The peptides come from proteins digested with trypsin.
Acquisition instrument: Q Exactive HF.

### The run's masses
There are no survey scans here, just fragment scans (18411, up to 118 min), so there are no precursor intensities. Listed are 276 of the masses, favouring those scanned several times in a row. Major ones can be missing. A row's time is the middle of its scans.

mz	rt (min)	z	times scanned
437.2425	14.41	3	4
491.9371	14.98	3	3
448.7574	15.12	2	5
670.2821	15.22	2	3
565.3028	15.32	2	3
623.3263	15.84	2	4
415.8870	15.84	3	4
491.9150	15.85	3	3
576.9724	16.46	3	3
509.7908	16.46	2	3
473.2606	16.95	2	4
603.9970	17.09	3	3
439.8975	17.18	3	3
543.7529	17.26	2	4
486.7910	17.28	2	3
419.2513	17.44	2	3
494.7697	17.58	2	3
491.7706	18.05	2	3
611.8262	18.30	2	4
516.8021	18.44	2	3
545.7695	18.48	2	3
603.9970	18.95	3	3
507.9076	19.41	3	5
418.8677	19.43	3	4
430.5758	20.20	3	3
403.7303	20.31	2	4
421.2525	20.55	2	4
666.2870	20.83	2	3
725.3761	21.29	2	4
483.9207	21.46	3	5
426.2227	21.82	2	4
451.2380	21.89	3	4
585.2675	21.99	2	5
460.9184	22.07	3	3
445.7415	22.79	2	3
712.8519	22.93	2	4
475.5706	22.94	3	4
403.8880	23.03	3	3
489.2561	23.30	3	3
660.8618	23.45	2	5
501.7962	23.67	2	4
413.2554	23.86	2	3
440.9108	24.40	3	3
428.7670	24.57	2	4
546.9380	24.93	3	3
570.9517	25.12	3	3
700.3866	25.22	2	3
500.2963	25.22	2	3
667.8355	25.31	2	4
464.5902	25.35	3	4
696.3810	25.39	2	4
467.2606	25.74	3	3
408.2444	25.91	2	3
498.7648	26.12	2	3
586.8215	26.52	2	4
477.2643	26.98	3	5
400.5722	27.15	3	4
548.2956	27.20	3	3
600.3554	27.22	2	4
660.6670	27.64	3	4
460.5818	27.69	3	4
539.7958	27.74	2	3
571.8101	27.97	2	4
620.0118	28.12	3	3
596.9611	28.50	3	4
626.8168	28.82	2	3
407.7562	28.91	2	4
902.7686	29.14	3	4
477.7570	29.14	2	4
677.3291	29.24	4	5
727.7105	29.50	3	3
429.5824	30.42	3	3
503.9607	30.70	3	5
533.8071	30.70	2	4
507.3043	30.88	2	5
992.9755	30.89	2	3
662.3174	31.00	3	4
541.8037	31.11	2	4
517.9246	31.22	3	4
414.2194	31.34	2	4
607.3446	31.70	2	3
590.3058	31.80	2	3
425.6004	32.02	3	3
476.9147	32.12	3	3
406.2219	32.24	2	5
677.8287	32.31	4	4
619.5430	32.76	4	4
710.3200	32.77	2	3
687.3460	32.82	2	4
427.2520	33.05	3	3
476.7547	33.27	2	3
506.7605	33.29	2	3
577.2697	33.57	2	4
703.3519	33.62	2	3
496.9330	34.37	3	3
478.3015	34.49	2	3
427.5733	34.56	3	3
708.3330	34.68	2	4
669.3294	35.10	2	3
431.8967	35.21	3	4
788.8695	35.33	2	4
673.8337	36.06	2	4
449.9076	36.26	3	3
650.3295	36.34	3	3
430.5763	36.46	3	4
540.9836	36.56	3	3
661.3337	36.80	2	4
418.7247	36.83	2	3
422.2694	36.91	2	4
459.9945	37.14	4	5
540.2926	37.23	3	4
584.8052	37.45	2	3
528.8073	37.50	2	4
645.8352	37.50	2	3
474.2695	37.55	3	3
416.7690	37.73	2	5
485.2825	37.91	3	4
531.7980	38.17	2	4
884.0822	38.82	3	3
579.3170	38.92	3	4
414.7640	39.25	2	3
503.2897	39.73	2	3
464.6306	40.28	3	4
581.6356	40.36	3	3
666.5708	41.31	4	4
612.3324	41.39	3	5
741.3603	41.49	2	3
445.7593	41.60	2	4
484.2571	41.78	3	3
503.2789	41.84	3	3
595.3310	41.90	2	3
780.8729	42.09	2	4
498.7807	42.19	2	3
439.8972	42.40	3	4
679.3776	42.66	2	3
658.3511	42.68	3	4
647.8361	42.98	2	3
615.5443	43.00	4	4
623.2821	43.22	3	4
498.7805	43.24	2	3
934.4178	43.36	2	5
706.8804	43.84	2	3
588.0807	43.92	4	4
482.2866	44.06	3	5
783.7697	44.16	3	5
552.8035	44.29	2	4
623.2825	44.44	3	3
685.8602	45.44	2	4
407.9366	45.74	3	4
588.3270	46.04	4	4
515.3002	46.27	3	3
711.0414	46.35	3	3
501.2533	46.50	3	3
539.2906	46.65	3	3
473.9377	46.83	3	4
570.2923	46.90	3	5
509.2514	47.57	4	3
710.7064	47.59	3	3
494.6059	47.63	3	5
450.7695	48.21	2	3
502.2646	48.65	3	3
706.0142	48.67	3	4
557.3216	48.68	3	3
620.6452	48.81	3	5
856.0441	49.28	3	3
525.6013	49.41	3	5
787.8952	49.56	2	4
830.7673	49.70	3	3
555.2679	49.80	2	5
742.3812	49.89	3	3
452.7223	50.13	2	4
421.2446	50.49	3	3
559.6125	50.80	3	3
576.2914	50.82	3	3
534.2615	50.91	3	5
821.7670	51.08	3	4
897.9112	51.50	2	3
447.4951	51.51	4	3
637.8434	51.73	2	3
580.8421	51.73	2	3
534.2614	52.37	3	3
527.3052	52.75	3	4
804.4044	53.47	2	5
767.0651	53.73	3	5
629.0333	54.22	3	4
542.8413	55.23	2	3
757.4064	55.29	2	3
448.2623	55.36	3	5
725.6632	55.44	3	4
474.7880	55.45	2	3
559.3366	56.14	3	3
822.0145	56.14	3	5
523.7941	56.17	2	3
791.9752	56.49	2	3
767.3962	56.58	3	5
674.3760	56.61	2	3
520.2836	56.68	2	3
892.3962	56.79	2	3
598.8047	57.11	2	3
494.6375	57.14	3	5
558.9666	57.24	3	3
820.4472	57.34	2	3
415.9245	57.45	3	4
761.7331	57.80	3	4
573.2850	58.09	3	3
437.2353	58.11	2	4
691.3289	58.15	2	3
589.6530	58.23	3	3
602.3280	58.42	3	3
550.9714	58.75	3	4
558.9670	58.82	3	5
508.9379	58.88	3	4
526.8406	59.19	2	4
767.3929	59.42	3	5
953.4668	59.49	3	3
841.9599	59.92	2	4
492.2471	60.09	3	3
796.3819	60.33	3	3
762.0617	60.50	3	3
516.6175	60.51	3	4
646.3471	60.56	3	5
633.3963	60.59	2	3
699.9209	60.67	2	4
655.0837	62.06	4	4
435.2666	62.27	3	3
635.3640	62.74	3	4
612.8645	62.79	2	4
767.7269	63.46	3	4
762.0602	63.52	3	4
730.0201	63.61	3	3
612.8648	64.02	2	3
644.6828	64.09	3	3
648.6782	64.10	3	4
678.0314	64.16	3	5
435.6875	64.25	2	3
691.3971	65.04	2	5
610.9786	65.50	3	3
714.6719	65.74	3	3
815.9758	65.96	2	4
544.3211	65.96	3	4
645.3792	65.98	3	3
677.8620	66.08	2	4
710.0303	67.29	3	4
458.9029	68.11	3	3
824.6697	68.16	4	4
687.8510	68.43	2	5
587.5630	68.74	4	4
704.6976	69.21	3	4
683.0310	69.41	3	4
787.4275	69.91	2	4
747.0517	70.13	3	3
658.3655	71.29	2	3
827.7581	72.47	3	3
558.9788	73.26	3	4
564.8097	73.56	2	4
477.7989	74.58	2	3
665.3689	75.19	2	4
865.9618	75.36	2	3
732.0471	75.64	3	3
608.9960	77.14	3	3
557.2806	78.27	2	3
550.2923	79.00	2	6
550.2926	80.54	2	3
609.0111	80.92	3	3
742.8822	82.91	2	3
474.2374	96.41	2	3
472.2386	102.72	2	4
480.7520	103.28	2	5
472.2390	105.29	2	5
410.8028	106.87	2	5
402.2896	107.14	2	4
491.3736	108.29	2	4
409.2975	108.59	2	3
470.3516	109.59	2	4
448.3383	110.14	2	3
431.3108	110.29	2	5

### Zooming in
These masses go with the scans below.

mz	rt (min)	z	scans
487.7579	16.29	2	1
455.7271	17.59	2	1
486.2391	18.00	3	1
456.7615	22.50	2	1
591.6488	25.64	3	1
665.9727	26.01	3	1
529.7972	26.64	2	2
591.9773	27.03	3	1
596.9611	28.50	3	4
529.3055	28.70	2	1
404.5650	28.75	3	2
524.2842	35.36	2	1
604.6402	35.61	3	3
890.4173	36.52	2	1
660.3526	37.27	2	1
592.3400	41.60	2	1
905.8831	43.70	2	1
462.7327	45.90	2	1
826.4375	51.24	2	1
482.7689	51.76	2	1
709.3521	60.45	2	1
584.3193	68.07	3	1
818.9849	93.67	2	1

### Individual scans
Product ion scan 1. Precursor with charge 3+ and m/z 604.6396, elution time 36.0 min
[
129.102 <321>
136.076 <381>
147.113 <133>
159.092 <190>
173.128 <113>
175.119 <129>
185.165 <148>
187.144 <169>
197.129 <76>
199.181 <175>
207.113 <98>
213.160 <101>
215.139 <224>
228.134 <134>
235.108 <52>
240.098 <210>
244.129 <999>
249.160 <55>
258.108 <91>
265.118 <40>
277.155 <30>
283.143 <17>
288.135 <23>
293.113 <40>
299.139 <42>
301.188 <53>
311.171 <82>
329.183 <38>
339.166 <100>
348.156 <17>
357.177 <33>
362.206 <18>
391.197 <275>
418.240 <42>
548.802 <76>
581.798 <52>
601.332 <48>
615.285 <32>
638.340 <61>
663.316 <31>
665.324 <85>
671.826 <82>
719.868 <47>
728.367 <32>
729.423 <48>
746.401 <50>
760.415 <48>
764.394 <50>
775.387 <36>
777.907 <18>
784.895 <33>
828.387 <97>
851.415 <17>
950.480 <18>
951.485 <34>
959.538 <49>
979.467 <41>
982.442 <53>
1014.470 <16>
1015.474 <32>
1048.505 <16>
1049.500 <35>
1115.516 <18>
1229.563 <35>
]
Candidate sequences:
1. EQVIINTWYGGEM[Oxidation]KK (confidence 0.99)
Fragment ions:
- 129.102: y1-H2O
- 136.076: Imm-Y
- 147.113: y1
- 159.092: Imm-W
- 240.098: b2-H2O
- 258.108: b2
- 329.183: a3
- 339.166: b3-H2O
- 357.177: b3
- 601.332: y6-CH4SO
- 615.285: y10^2
- 663.316: y11-NH3^2
- 665.324: y6
- 671.826: y11^2
- 728.367: y12^2
- 764.394: y7-CH4SO
- 777.907: y13^2
- 828.387: y7
- 1014.470: y8
- 1115.516: y9
- 1229.563: y10

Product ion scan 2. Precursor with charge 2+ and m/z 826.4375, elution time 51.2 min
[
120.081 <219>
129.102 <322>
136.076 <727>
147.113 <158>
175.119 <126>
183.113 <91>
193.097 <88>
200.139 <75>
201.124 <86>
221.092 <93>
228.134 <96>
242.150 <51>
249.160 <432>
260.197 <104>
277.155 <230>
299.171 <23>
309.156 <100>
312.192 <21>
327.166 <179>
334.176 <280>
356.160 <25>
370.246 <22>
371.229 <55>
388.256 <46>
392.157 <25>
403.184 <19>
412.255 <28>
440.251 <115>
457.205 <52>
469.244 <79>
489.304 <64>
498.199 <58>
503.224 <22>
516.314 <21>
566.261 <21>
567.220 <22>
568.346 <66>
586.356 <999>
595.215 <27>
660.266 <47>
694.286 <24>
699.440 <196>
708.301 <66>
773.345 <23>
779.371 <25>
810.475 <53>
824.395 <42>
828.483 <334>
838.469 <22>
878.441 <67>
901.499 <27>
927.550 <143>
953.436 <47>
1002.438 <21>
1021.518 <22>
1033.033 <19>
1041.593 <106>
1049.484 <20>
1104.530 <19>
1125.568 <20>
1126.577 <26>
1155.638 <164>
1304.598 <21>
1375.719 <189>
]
Candidate sequences:
1. IYGYNNVEIPTQLK (confidence 0.99)
Fragment ions:
- 129.102: y1-H2O
- 136.076: Imm-Y
- 147.113: y1
- 193.097: int YG-CO
- 221.092: int YG
- 242.150: int QL
- 249.160: a2
- 260.197: y2
- 277.155: b2
- 309.156: int PTQ-H2O
- 312.192: int IPT
- 327.166: int PTQ
- 334.176: b3
- 370.246: y3-H2O
- 371.229: y3-NH3
- 388.256: y3
- 392.157: int YNN
- 440.251: int IPTQ
- 457.205: int NNVE
- 489.304: y4
- 498.199: int YGYN
- 568.346: y5-H2O
- 586.356: y5
- 699.440: y6
- 708.301: b6-NH3
- 810.475: y7-H2O
- 824.395: b7
- 828.483: y7
- 927.550: y8
- 953.436: b8
- 1041.593: y9
- 1049.484: b9-NH3
- 1155.638: y10
- 1375.719: y12

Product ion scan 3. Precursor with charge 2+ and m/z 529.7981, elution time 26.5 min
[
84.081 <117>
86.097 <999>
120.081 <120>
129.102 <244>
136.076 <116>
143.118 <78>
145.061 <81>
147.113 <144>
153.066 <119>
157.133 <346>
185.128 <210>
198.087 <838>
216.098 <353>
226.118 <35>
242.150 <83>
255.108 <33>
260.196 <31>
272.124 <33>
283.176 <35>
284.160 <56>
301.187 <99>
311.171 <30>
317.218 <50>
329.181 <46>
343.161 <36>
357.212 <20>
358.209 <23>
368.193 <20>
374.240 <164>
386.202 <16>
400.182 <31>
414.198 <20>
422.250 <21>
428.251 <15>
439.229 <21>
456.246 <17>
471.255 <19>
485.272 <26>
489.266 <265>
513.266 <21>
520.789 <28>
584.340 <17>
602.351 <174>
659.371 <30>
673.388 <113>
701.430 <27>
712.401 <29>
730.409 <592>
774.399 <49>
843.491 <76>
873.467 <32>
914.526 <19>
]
Candidate sequences:
1. GSALGALN[Deamidated]GVAK (confidence 0.99)
Fragment ions:
- 84.081: Imm-K-NH3
- 86.097: Imm-L/I
- 129.102: y1-H2O
- 145.061: b2
- 147.113: y1
- 157.133: int AL-CO
- 185.128: int AL
- 198.087: b3-H2O
- 216.098: b3
- 242.150: int ALG
- 272.124: int N[Deamidated]GV
- 301.187: a4
- 311.171: b4-H2O
- 317.218: y3
- 329.181: b4
- 343.161: int N[Deamidated]GVA
- 357.212: y4-NH3
- 358.209: a5
- 368.193: b5-H2O
- 374.240: y4
- 386.202: b5
- 422.250: y9^2
- 439.229: b6-H2O
- 489.266: y5
- 520.789: precursor-H2O^2
- 602.351: y6
- 673.388: y7
- 730.409: y8
- 843.491: y9
- 914.526: y10

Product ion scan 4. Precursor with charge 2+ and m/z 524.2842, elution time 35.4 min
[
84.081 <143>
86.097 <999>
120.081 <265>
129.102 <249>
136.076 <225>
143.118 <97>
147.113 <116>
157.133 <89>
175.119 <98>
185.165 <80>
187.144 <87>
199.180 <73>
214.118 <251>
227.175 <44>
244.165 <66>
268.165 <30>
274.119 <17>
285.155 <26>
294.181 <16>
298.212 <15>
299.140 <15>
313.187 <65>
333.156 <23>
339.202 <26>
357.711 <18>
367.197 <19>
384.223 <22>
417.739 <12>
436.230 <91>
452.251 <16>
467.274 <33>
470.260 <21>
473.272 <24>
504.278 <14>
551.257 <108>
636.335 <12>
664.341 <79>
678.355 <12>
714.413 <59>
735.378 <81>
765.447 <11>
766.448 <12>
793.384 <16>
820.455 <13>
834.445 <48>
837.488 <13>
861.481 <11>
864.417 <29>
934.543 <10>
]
Candidate sequences:
1. VNVAIN[Deamidated]GFGR (confidence 0.99)
Fragment ions:
- 86.097: Imm-L/I
- 120.081: Imm-F
- 175.119: y1
- 214.118: b2
- 285.155: int NVA
- 313.187: b3
- 367.197: b4-NH3
- 384.223: b4
- 436.230: y4
- 551.257: y5
- 664.341: y6
- 735.378: y7
- 834.445: y8

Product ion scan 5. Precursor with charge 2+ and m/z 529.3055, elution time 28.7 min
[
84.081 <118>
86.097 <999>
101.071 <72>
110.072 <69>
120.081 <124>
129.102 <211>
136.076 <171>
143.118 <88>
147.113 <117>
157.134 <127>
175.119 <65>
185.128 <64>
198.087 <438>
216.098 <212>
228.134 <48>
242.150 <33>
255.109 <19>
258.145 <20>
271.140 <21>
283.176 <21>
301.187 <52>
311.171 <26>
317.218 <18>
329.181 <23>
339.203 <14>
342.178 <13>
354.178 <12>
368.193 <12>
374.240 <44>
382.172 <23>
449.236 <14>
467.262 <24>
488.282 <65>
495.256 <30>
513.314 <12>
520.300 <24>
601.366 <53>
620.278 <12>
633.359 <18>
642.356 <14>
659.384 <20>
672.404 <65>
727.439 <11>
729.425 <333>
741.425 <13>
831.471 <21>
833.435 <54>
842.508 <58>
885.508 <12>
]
Relative to scan 3, this peptide measures about 0.99 Da lighter. Shared peaks include scan 3's b3, b4, y1, y3 and y4. Shifted by that mass: that scan's y5 to 488.282, y6 to 601.366, y7 to 672.404, y8 to 729.425, y9 to 842.508.
Candidate sequences:
1. GSALGALNGVAK (confidence 0.99)
Fragment ions:
- 84.081: Imm-K-NH3
- 86.097: Imm-L/I
- 129.102: y1-H2O
- 147.113: y1
- 157.134: int AL-CO
- 185.128: int AL
- 198.087: b3-H2O
- 216.098: b3
- 228.134: int LN
- 242.150: int ALG
- 271.140: int NGV
- 301.187: y6^2
- 311.171: b4-H2O
- 317.218: y3
- 329.181: b4
- 342.178: int NGVA
- 368.193: b5-H2O
- 374.240: y4
- 488.282: y5
- 520.300: precursor-H2O^2
- 601.366: y6
- 672.404: y7
- 729.425: y8
- 842.508: y9

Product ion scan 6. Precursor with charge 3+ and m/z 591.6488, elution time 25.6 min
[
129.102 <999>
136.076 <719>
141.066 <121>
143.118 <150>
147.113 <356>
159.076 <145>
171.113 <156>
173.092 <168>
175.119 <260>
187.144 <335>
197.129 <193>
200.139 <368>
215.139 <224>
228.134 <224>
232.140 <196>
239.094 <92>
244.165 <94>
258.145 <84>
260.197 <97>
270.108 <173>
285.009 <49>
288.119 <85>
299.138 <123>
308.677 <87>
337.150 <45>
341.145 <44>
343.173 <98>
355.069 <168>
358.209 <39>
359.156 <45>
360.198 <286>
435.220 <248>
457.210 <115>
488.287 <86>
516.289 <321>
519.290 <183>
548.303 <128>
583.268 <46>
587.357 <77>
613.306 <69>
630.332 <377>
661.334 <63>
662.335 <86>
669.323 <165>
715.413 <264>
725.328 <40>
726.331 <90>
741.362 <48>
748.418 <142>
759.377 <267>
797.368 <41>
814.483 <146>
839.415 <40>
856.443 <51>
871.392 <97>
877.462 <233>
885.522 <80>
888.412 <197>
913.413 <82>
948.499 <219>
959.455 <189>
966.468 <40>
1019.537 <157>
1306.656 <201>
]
Candidate sequences:
1. NIKYPVVAEENGVQGR (confidence 0.99)
Fragment ions:
- 136.076: Imm-Y
- 143.118: int VA-CO
- 171.113: int VA
- 175.119: y1
- 197.129: int PV
- 200.139: a2
- 228.134: b2
- 232.140: y2
- 308.677: b5^2
- 343.173: y3-NH3
- 358.209: b6^2
- 360.198: y3
- 488.287: int KYPV
- 516.289: y5
- 519.290: b4
- 613.306: y6-NH3
- 630.332: y6
- 715.413: b6
- 741.362: y7-H2O
- 759.377: y7
- 814.483: b7
- 871.392: y8-NH3
- 885.522: b8
- 888.412: y8
- 959.455: y9

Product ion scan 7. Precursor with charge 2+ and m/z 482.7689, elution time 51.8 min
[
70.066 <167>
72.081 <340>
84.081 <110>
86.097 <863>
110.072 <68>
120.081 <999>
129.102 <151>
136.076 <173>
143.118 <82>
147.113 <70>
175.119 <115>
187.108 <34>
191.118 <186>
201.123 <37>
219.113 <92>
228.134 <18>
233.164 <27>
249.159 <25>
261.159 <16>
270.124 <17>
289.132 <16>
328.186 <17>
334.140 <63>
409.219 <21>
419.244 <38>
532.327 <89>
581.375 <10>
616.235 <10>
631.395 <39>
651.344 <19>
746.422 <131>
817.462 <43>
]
Candidate sequences:
1. FADVLLMR (confidence 0.99)
Fragment ions:
- 72.081: Imm-V
- 86.097: Imm-L/I
- 120.081: Imm-F
- 175.119: y1
- 191.118: a2
- 219.113: b2
- 289.132: y2-NH3
- 328.186: int DVL
- 334.140: b3
- 419.244: y3
- 532.327: y4
- 631.395: y5
- 746.422: y6
- 817.462: y7

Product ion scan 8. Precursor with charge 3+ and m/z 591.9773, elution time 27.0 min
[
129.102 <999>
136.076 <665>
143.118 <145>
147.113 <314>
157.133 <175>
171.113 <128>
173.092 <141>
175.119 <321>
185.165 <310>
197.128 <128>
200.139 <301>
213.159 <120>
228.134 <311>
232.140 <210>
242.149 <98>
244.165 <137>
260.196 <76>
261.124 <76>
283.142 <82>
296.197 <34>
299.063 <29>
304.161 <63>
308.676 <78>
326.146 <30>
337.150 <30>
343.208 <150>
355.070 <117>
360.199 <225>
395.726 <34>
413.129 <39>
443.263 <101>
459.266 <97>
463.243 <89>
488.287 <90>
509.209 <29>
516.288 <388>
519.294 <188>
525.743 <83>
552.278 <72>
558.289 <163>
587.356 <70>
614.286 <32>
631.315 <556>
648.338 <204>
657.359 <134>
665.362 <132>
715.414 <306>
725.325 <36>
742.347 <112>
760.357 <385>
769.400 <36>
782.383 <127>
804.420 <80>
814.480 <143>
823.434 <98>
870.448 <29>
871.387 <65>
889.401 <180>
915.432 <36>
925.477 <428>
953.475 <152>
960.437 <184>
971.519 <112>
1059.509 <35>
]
Against scan 6, this peptide measures about 0.99 Da heavier. The peaks in common include scan 6's b4, b5^2, b6, b7, y1, y2, y3 and y5. Moved by the same mass: that scan's y6 to 631.315, y7 to 760.357, y8 to 889.401, y9 to 960.437.
Candidate sequences:
1. NIKYPVVAEEN[Deamidated]GVQGR (confidence 0.99)
Fragment ions:
- 136.076: Imm-Y
- 143.118: int VA-CO
- 171.113: int VA
- 175.119: y1
- 197.128: int PV
- 200.139: a2
- 228.134: b2
- 232.140: y2
- 261.124: int YP
- 296.197: int PVV
- 308.676: b5^2
- 360.199: y3
- 443.263: b8^2
- 459.266: y4
- 488.287: int KYPV
- 516.288: y5
- 519.294: b4
- 614.286: y6-NH3
- 631.315: y6
- 715.414: b6
- 742.347: y7-H2O
- 760.357: y7
- 814.480: b7
- 871.387: y8-H2O
- 889.401: y8
- 960.437: y9
- 1059.509: y10

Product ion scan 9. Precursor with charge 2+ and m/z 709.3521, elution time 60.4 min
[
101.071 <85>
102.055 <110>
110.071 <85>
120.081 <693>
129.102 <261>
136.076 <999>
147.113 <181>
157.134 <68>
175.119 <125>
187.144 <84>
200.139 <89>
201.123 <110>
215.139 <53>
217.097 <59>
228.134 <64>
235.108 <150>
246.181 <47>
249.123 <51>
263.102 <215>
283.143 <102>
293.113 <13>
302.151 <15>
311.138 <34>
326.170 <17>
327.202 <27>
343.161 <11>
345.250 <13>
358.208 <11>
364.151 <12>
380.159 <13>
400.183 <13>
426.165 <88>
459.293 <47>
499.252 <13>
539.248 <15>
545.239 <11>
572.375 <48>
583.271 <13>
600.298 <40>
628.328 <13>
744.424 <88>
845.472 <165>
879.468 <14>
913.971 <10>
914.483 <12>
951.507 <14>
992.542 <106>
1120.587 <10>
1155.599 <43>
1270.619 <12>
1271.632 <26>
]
Candidate sequences:
1. FDYFTGDLNVVK (confidence 0.99)
Fragment ions:
- 120.081: Imm-F
- 129.102: y1-H2O
- 136.076: Imm-Y
- 147.113: y1
- 200.139: int LN-CO
- 228.134: int LN
- 235.108: a2
- 246.181: y2
- 249.123: int FT
- 263.102: b2
- 283.143: int YF-CO
- 311.138: int YF
- 327.202: int LNV
- 343.161: int DLN
- 345.250: y3
- 400.183: int GDLN
- 426.165: b3
- 459.293: y4
- 572.375: y5
- 744.424: y7
- 845.472: y8
- 992.542: y9
- 1155.599: y10
- 1270.619: y11

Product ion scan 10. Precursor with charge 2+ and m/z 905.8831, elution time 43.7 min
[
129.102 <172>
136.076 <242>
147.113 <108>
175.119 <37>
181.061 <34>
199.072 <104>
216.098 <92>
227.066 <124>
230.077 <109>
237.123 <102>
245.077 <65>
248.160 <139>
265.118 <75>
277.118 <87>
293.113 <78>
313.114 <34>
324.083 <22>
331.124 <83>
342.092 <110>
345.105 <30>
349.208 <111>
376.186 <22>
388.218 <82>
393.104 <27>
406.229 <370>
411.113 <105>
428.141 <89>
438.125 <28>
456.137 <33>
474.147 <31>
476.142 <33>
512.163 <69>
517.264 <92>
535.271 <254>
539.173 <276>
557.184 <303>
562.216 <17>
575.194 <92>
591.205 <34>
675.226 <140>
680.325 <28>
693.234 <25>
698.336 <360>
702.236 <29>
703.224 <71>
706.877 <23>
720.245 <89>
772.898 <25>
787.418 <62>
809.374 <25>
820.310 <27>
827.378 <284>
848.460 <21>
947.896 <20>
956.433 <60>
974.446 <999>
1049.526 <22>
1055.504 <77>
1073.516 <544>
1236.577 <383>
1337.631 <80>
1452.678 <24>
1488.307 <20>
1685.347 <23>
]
Candidate sequences:
1. EDDNTYVFEYEGTTK (confidence 0.90)
Fragment ions:
- 129.102: y1-H2O
- 136.076: Imm-Y
- 147.113: y1
- 216.098: int NT
- 227.066: b2-H2O
- 230.077: int DN
- 237.123: int TY-CO
- 245.077: b2
- 248.160: y2
- 265.118: int TY
- 277.118: int FE
- 293.113: int EY
- 313.114: int DNT-H2O
- 331.124: int DNT
- 342.092: b3-H2O
- 345.105: int DDN
- 349.208: y3
- 376.186: int VFE
- 388.218: y4-H2O
- 406.229: y4
- 456.137: b4-H2O
- 474.147: b4
- 517.264: y5-H2O
- 535.271: y5
- 557.184: b5-H2O
- 575.194: b5
- 680.325: y6-H2O
- 698.336: y6
- 720.245: b6-H2O
- 809.374: y7-H2O
- 827.378: y7
- 956.433: y8-H2O
- 974.446: y8
- 1055.504: y9-H2O
- 1073.516: y9
- 1236.577: y10
- 1337.631: y11

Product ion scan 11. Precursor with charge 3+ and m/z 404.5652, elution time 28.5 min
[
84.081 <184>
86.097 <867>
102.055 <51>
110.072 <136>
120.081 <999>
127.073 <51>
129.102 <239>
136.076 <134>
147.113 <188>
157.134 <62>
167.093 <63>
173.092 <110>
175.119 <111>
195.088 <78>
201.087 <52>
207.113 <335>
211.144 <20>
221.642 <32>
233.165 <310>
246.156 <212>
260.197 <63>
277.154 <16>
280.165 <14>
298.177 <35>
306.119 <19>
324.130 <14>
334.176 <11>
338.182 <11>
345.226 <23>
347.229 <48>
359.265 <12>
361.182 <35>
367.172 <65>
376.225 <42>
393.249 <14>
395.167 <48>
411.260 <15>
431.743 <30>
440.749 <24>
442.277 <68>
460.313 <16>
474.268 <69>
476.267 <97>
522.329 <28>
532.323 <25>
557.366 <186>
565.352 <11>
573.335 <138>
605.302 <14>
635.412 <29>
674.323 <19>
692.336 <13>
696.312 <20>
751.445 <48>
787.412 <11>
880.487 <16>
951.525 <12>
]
Candidate sequences:
1. FIAEGHPLSLK (confidence 0.99)
Fragment ions:
- 84.081: Imm-K-NH3
- 86.097: Imm-L/I
- 102.055: Imm-E
- 110.072: Imm-H
- 120.081: Imm-F
- 129.102: y1-H2O
- 147.113: y1
- 167.093: int GH-CO
- 173.092: int AE-CO
- 195.088: int GH
- 201.087: int AE
- 211.144: int PL
- 233.165: a2
- 260.197: y2
- 280.165: int PLS-H2O
- 298.177: int PLS
- 306.119: int EGH-H2O
- 324.130: int EGH
- 347.229: y3
- 376.225: y7^2
- 395.167: int AEGH
- 411.260: int PLSL
- 431.743: y8-H2O^2
- 440.749: y8^2
- 460.313: y4
- 476.267: y9^2
- 557.366: y5
- 751.445: y7
- 880.487: y8
- 951.525: y9

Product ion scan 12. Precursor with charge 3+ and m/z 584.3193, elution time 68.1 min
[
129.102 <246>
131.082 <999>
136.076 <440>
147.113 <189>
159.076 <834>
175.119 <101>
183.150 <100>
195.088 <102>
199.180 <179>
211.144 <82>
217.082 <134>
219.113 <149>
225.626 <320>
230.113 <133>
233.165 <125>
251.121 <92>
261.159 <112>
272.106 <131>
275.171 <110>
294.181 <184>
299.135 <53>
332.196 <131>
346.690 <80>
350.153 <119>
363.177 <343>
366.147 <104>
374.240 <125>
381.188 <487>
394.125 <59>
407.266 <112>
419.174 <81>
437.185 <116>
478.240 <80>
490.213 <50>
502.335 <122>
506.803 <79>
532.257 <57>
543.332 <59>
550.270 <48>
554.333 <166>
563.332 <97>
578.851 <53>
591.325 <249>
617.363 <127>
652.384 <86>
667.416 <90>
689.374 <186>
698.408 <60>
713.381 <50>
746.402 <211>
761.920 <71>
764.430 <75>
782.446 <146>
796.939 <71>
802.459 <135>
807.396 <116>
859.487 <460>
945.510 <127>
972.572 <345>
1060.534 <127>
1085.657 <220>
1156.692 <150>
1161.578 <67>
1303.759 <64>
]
Candidate sequences:
1. KGM[Oxidation]DLLLAEFDKINK (confidence 0.90)
Fragment ions:
- 129.102: y1-H2O
- 131.082: y2^2
- 147.113: y1
- 374.240: y3
- 502.335: y4
- 617.363: y5
- 652.384: y11^2
- 764.430: y6
- 1303.759: y11

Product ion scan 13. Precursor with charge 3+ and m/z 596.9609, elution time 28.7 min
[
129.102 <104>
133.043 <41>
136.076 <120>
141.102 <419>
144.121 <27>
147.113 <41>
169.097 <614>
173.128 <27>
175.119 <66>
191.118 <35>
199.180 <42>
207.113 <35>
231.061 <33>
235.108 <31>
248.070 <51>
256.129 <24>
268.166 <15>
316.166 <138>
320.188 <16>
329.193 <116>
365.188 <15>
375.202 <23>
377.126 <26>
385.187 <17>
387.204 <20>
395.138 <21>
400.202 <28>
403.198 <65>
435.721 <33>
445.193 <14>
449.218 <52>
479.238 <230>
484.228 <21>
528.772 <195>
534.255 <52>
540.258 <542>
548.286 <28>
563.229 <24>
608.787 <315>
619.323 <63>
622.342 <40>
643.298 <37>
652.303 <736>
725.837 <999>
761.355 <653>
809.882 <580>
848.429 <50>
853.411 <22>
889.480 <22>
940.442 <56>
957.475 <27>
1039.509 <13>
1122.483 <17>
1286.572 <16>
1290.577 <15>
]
Candidate sequences:
1. AVPAFSC[Carbamidomethyl]VSAC[Carbamidomethyl]GPRPGR (confidence 0.99)
Fragment ions:
- 133.043: Imm-C(cam)
- 141.102: int PA-CO
- 169.097: int PA
- 175.119: y1
- 207.113: int FS-CO
- 235.108: int FS
- 248.070: int SC[Carbamidomethyl]
- 268.166: b3
- 316.166: int PAF
- 320.188: y6^2
- 329.193: y3
- 377.126: int FSC[Carbamidomethyl]-H2O
- 395.138: int FSC[Carbamidomethyl]
- 400.202: y7^2
- 403.198: int PAFS
- 435.721: y8^2
- 479.238: y9^2
- 528.772: y10^2
- 540.258: y15^3
- 563.229: int PAFSC[Carbamidomethyl]
- 608.787: y11^2
- 622.342: y6-NH3
- 643.298: y12-H2O^2
- 652.303: y12^2
- 725.837: y13^2
- 761.355: y14^2
- 809.882: y15^2
- 853.411: y8-NH3
- 940.442: y9-NH3
- 957.475: y9
- 1039.509: y10-NH3
- 1286.572: b13-H2O

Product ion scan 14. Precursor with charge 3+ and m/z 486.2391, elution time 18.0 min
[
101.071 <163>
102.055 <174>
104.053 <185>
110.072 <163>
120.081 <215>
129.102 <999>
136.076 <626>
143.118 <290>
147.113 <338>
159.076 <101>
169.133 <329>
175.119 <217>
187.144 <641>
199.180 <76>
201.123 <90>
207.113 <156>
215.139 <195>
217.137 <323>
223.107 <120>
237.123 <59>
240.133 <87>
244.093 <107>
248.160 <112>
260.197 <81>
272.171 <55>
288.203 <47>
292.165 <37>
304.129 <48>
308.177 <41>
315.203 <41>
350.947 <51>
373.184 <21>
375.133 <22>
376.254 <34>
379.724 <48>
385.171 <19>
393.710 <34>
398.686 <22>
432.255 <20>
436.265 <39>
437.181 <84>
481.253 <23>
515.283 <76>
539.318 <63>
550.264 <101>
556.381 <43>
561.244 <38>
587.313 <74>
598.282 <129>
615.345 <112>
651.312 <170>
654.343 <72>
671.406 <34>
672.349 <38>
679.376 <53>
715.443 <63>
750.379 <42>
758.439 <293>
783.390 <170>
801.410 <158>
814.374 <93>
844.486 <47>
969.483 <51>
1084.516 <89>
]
Candidate sequences:
1. IMQDSVEDYKTK (confidence 0.99)
Fragment ions:
- 101.071: Imm-Q
- 102.055: Imm-E
- 104.053: Imm-M
- 129.102: y1-H2O
- 136.076: Imm-Y
- 147.113: y1
- 217.137: a2
- 248.160: y2
- 373.184: b3
- 375.133: int MQD
- 376.254: y3
- 539.318: y4
- 598.282: y10-NH3^2
- 654.343: y5
- 783.390: y6
- 969.483: y8
- 1084.516: y9

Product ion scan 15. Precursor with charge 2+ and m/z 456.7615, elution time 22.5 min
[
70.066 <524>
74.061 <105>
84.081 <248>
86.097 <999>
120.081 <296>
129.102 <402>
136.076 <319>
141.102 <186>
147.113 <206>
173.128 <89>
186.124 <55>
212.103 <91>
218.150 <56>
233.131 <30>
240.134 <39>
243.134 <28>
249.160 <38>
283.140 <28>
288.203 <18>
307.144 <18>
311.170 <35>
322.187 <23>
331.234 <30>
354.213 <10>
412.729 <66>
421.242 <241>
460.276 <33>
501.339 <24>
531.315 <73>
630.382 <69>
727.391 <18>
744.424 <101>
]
Candidate sequences:
1. APNVAELAK (confidence 0.99)
Fragment ions:
- 70.066: Imm-P
- 84.081: Imm-K-NH3
- 86.097: Imm-L/I
- 129.102: y1-H2O
- 141.102: a2
- 147.113: y1
- 212.103: int PN
- 218.150: y2
- 243.134: int EL
- 283.140: b3
- 311.170: int PNV
- 331.234: y3
- 412.729: y8-NH3^2
- 421.242: y8^2
- 460.276: y4
- 531.315: y5
- 630.382: y6
- 727.391: y7-NH3
- 744.424: y7

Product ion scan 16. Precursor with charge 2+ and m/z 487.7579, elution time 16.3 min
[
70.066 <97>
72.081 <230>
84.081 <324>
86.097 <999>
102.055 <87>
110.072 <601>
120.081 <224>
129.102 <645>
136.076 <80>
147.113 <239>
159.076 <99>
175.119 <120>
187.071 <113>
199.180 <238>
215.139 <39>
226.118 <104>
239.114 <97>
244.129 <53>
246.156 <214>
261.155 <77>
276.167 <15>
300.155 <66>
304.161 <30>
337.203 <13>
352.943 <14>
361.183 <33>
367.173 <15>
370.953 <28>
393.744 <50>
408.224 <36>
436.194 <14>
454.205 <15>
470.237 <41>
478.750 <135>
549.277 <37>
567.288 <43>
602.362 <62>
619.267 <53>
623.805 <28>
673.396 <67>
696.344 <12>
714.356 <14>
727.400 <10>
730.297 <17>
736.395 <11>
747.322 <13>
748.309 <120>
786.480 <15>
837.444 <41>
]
Candidate sequences:
1. HTQSLFNK (confidence 0.99)
Fragment ions:
- 84.081: Imm-K-NH3
- 86.097: Imm-L/I
- 110.072: Imm-H
- 120.081: Imm-F
- 129.102: y1-H2O
- 147.113: y1
- 239.114: b2
- 244.129: y2-NH3
- 261.155: y2
- 367.173: b3
- 408.224: y3
- 436.194: b4-H2O
- 454.205: b4
- 478.750: precursor-H2O^2
- 549.277: b5-H2O
- 567.288: b5
- 696.344: b6-H2O
- 714.356: b6
- 736.395: y6
- 837.444: y7

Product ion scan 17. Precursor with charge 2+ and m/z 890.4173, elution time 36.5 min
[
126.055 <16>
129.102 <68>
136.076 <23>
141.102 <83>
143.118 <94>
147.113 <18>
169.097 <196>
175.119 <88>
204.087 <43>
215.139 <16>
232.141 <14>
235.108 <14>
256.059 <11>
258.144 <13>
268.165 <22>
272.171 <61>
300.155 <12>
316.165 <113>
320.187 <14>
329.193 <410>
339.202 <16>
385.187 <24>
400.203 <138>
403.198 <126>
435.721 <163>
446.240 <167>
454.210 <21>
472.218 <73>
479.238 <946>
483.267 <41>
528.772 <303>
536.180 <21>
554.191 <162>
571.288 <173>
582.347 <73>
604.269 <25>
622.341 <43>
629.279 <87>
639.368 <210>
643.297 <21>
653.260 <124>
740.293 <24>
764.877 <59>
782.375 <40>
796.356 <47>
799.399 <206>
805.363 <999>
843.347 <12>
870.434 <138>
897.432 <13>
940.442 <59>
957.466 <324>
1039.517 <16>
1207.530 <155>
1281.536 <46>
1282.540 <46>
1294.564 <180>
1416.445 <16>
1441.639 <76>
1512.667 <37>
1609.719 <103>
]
Compared with scan 13, the neutral mass is about 9.04 Da lighter. The peaks in common include that scan's b3, y1, y3, y8^2, y9, y9^2 and y10^2. Shifted by that mass, divided by the ion's charge: scan 13's y11^2 to 604.269, y15^2 to 805.363.
Candidate sequences:
1. AVPAFSC[Trioxidation]VSAC[Carbamidomethyl]GPRPGR (confidence 0.90)
Fragment ions:
- 141.102: int PA-CO
- 143.118: a2
- 169.097: int PA
- 175.119: y1
- 232.141: y2
- 235.108: int FS
- 258.144: int VSA
- 268.165: b3
- 316.165: int PAF
- 329.193: y3
- 339.202: b4
- 403.198: int PAFS
- 435.721: y8^2
- 479.238: y9^2
- 528.772: y10^2
- 554.191: int PAFSC[Trioxidation]
- 582.347: y5
- 604.269: y11^2
- 622.341: y6-NH3
- 639.368: y6
- 653.260: int PAFSC[Trioxidation]V
- 782.375: y7-NH3
- 796.356: y15-H2O^2
- 799.399: y7
- 805.363: y15^2
- 870.434: y8
- 940.442: y9-NH3
- 957.466: y9
- 1039.517: y10-NH3
- 1207.530: y11
- 1294.564: y12
- 1441.639: y13
- 1512.667: y14
- 1609.719: y15

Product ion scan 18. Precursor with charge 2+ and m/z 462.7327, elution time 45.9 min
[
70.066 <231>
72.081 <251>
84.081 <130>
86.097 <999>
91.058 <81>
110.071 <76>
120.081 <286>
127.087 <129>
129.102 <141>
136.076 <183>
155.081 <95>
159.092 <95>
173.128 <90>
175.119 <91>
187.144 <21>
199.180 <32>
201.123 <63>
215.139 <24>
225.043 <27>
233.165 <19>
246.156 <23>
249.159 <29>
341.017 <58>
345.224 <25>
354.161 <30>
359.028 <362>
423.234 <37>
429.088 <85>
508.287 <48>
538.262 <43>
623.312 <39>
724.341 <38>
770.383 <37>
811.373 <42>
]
Candidate sequences:
1. LSWDTFR (confidence 0.98)
Fragment ions:
- 86.097: Imm-L/I
- 120.081: Imm-F
- 159.092: Imm-W
- 173.128: a2
- 175.119: y1
- 201.123: b2
- 354.161: y5-NH3^2
- 423.234: y3
- 538.262: y4
- 724.341: y5
- 811.373: y6

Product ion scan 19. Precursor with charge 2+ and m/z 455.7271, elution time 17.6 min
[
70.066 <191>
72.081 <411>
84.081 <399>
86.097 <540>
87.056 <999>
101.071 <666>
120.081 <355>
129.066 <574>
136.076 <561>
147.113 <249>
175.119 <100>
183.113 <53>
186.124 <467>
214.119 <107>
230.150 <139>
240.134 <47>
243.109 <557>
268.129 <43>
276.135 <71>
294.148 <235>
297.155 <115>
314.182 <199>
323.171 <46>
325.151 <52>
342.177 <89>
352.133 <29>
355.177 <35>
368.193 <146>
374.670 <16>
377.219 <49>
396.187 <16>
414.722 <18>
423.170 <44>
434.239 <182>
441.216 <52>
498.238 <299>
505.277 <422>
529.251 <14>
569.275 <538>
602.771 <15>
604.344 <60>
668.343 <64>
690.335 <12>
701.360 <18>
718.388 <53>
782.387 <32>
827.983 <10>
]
Candidate sequences:
1. GANVAGFM[Oxidation]K (confidence 0.99)
Fragment ions:
- 72.081: Imm-V
- 84.081: Imm-K-NH3
- 87.056: Imm-N
- 101.071: a2
- 120.081: Imm-F
- 129.066: b2
- 147.113: y1
- 186.124: int NV-CO
- 214.119: int NV
- 230.150: y2-CH4SO
- 243.109: b3
- 276.135: y2-H2O
- 294.148: y2
- 314.182: a4
- 325.151: b4-NH3
- 342.177: b4
- 352.133: int GFM[Oxidation]
- 377.219: y3-CH4SO
- 396.187: b5-NH3
- 423.170: int AGFM[Oxidation]
- 434.239: y4-CH4SO
- 441.216: y3
- 498.238: y4
- 505.277: y5-CH4SO
- 569.275: y5
- 604.344: y6-CH4SO
- 668.343: y6
- 718.388: y7-CH4SO
- 782.387: y7

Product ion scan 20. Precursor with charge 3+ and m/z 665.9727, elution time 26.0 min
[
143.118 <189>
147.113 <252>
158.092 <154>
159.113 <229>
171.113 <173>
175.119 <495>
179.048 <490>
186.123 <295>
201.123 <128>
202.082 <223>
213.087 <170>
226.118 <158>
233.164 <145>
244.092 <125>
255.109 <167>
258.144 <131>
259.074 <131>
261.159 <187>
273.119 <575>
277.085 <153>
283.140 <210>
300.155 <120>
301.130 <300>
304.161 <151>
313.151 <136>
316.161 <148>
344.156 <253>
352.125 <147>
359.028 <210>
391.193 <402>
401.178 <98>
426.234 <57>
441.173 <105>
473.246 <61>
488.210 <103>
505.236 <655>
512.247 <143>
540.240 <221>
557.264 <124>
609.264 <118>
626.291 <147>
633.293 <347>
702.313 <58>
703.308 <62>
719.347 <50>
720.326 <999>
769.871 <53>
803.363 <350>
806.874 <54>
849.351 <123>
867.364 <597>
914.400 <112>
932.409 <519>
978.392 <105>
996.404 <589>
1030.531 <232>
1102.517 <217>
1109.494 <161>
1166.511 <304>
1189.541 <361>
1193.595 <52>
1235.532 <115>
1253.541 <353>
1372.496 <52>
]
Candidate sequences:
1. ASNAGGVSVSGLEM[Oxidation]SQNSER (confidence 0.99)
Fragment ions:
- 143.118: int GL-CO
- 158.092: y1-NH3
- 171.113: int GL
- 175.119: y1
- 202.082: int SN
- 255.109: b3-H2O
- 258.144: int SGL
- 259.074: int EM[Oxidation]-H2O
- 273.119: b3
- 277.085: int EM[Oxidation]
- 300.155: int GLE
- 304.161: y2
- 316.161: a4
- 344.156: b4
- 391.193: y3
- 401.178: b5
- 441.173: b6-NH3
- 488.210: y4-NH3
- 505.236: y4
- 540.240: b7-NH3
- 557.264: b7
- 626.291: b8-H2O
- 633.293: y5
- 702.313: y6-H2O
- 720.326: y6
- 803.363: y7-CH4SO
- 849.351: y7-H2O
- 867.364: y7
- 932.409: y8-CH4SO
- 978.392: y8-H2O
- 996.404: y8
- 1102.517: y10-CH4SO
- 1109.494: y9
- 1166.511: y10
- 1189.541: y11-CH4SO
- 1235.532: y11-H2O
- 1253.541: y11

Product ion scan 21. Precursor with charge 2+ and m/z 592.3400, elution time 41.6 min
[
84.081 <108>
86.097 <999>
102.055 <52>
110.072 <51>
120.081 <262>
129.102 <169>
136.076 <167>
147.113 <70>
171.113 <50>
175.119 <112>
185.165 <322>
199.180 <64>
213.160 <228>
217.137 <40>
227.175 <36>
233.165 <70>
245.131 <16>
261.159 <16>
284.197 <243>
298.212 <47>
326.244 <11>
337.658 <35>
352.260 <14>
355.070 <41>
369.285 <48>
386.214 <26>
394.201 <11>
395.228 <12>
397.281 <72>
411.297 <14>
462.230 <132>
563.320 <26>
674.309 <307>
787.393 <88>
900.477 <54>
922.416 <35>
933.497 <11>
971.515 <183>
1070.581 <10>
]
Candidate sequences:
1. IVALLPDTGER (confidence 0.75)
Fragment ions:
- 86.097: Imm-L/I
- 102.055: Imm-E
- 171.113: int VA
- 175.119: y1
- 185.165: a2
- 199.180: int LL-CO
- 213.160: b2
- 227.175: int LL
- 284.197: b3
- 298.212: int ALL
- 337.658: y6^2
- 369.285: a4
- 394.201: y7^2
- 397.281: b4
- 462.230: y4
- 674.309: y6
- 787.393: y7
- 900.477: y8
- 971.515: y9
- 1070.581: y10

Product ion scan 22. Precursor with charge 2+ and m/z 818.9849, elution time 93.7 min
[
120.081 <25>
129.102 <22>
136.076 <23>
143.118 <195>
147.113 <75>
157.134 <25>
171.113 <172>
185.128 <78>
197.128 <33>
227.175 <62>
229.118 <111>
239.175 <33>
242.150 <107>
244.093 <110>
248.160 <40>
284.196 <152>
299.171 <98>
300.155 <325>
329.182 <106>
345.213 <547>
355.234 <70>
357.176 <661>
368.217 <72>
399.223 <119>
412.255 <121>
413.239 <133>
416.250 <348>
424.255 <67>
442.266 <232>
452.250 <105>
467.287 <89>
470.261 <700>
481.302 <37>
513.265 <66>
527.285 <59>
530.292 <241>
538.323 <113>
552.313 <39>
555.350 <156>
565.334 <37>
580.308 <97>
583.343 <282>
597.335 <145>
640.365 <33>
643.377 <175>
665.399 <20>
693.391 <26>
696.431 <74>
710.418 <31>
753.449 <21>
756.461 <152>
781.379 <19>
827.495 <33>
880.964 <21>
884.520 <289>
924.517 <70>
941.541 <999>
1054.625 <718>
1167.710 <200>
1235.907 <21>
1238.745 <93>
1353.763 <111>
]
Candidate sequences:
1. GIIDAILGGAILNAPTK (confidence 0.99)
Fragment ions:
- 129.102: y1-H2O
- 143.118: a2
- 147.113: y1
- 157.134: int AI-CO
- 171.113: b2
- 185.128: int AI
- 227.175: int II
- 229.118: int ID
- 242.150: int GAI
- 248.160: y2
- 284.196: b3
- 299.171: int LNA
- 300.155: int IDA
- 345.213: y3
- 355.234: int AILG
- 399.223: b4
- 412.255: int AILN
- 413.239: int IIDA
- 416.250: y4
- 442.266: a5
- 452.250: b5-H2O
- 470.261: b5
- 513.265: y5-NH3
- 530.292: y5
- 555.350: a6
- 565.334: b6-H2O
- 583.343: b6
- 643.377: y6
- 696.431: b7
- 753.449: b8
- 756.461: y7
- 827.495: y8
- 884.520: y9
- 924.517: y10-NH3
- 941.541: y10
- 1054.625: y11
- 1167.710: y12
- 1238.745: y13
- 1353.763: y14

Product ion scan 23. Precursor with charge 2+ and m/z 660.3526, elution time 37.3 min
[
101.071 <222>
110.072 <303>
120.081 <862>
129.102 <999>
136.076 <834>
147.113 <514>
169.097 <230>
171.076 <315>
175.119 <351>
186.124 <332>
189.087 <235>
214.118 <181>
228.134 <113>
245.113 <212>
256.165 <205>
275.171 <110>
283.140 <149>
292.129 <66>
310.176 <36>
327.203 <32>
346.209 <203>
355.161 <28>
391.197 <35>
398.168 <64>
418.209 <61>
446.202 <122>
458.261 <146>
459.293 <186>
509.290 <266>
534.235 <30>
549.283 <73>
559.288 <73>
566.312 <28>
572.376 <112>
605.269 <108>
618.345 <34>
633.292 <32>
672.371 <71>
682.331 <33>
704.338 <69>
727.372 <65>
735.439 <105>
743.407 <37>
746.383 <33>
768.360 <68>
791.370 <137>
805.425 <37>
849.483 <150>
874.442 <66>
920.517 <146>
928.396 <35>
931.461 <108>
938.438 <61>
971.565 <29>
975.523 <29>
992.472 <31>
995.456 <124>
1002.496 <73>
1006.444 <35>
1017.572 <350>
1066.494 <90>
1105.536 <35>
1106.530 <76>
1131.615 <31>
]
Candidate sequences:
1. STNPANYLLAQK (confidence 0.50)
2. STNPANYLIAQK (confidence 0.50)
The sequence fits with Ile and with Leu.
Fragment ions (first sequence):
- 101.071: Imm-Q
- 129.102: y1-H2O
- 136.076: Imm-Y
- 147.113: y1
- 171.076: b2-H2O
- 189.087: b2
- 275.171: y2
- 283.140: int NPA
- 346.209: y3
- 391.197: int NYL
- 446.202: int PANY
- 459.293: y4
- 509.290: y9^2
- 559.288: int PANYL
- 566.312: y10^2
- 572.376: y5
- 672.371: int PANYLL
- 735.439: y6
- 849.483: y7
- 920.517: y8
- 1017.572: y9
- 1131.615: y10

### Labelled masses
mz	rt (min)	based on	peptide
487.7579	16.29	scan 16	HTQSLFNK
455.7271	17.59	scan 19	GANVAGFM[Oxidation]K
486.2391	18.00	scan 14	IMQDSVEDYKTK
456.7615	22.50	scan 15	APNVAELAK
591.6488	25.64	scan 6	NIKYPVVAEENGVQGR
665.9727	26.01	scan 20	ASNAGGVSVSGLEM[Oxidation]SQNSER
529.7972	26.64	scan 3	GSALGALN[Deamidated]GVAK
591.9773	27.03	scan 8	NIKYPVVAEEN[Deamidated]GVQGR
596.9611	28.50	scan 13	AVPAFSC[Carbamidomethyl]VSAC[Carbamidomethyl]GPRPGR
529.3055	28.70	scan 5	GSALGALNGVAK
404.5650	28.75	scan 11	FIAEGHPLSLK
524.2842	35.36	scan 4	VNVAIN[Deamidated]GFGR
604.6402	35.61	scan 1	EQVIINTWYGGEM[Oxidation]KK
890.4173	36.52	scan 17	AVPAFSC[Trioxidation]VSAC[Carbamidomethyl]GPRPGR
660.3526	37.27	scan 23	STNPANYLLAQK (I or L uncertain)
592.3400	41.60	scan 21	IVALLPDTGER (uncertain)
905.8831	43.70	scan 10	EDDNTYVFEYEGTTK
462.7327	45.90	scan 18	LSWDTFR
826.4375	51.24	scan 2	IYGYNNVEIPTQLK
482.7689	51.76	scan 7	FADVLLMR
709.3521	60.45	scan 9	FDYFTGDLNVVK
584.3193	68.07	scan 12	KGM[Oxidation]DLLLAEFDKINK
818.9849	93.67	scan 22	GIIDAILGGAILNAPTK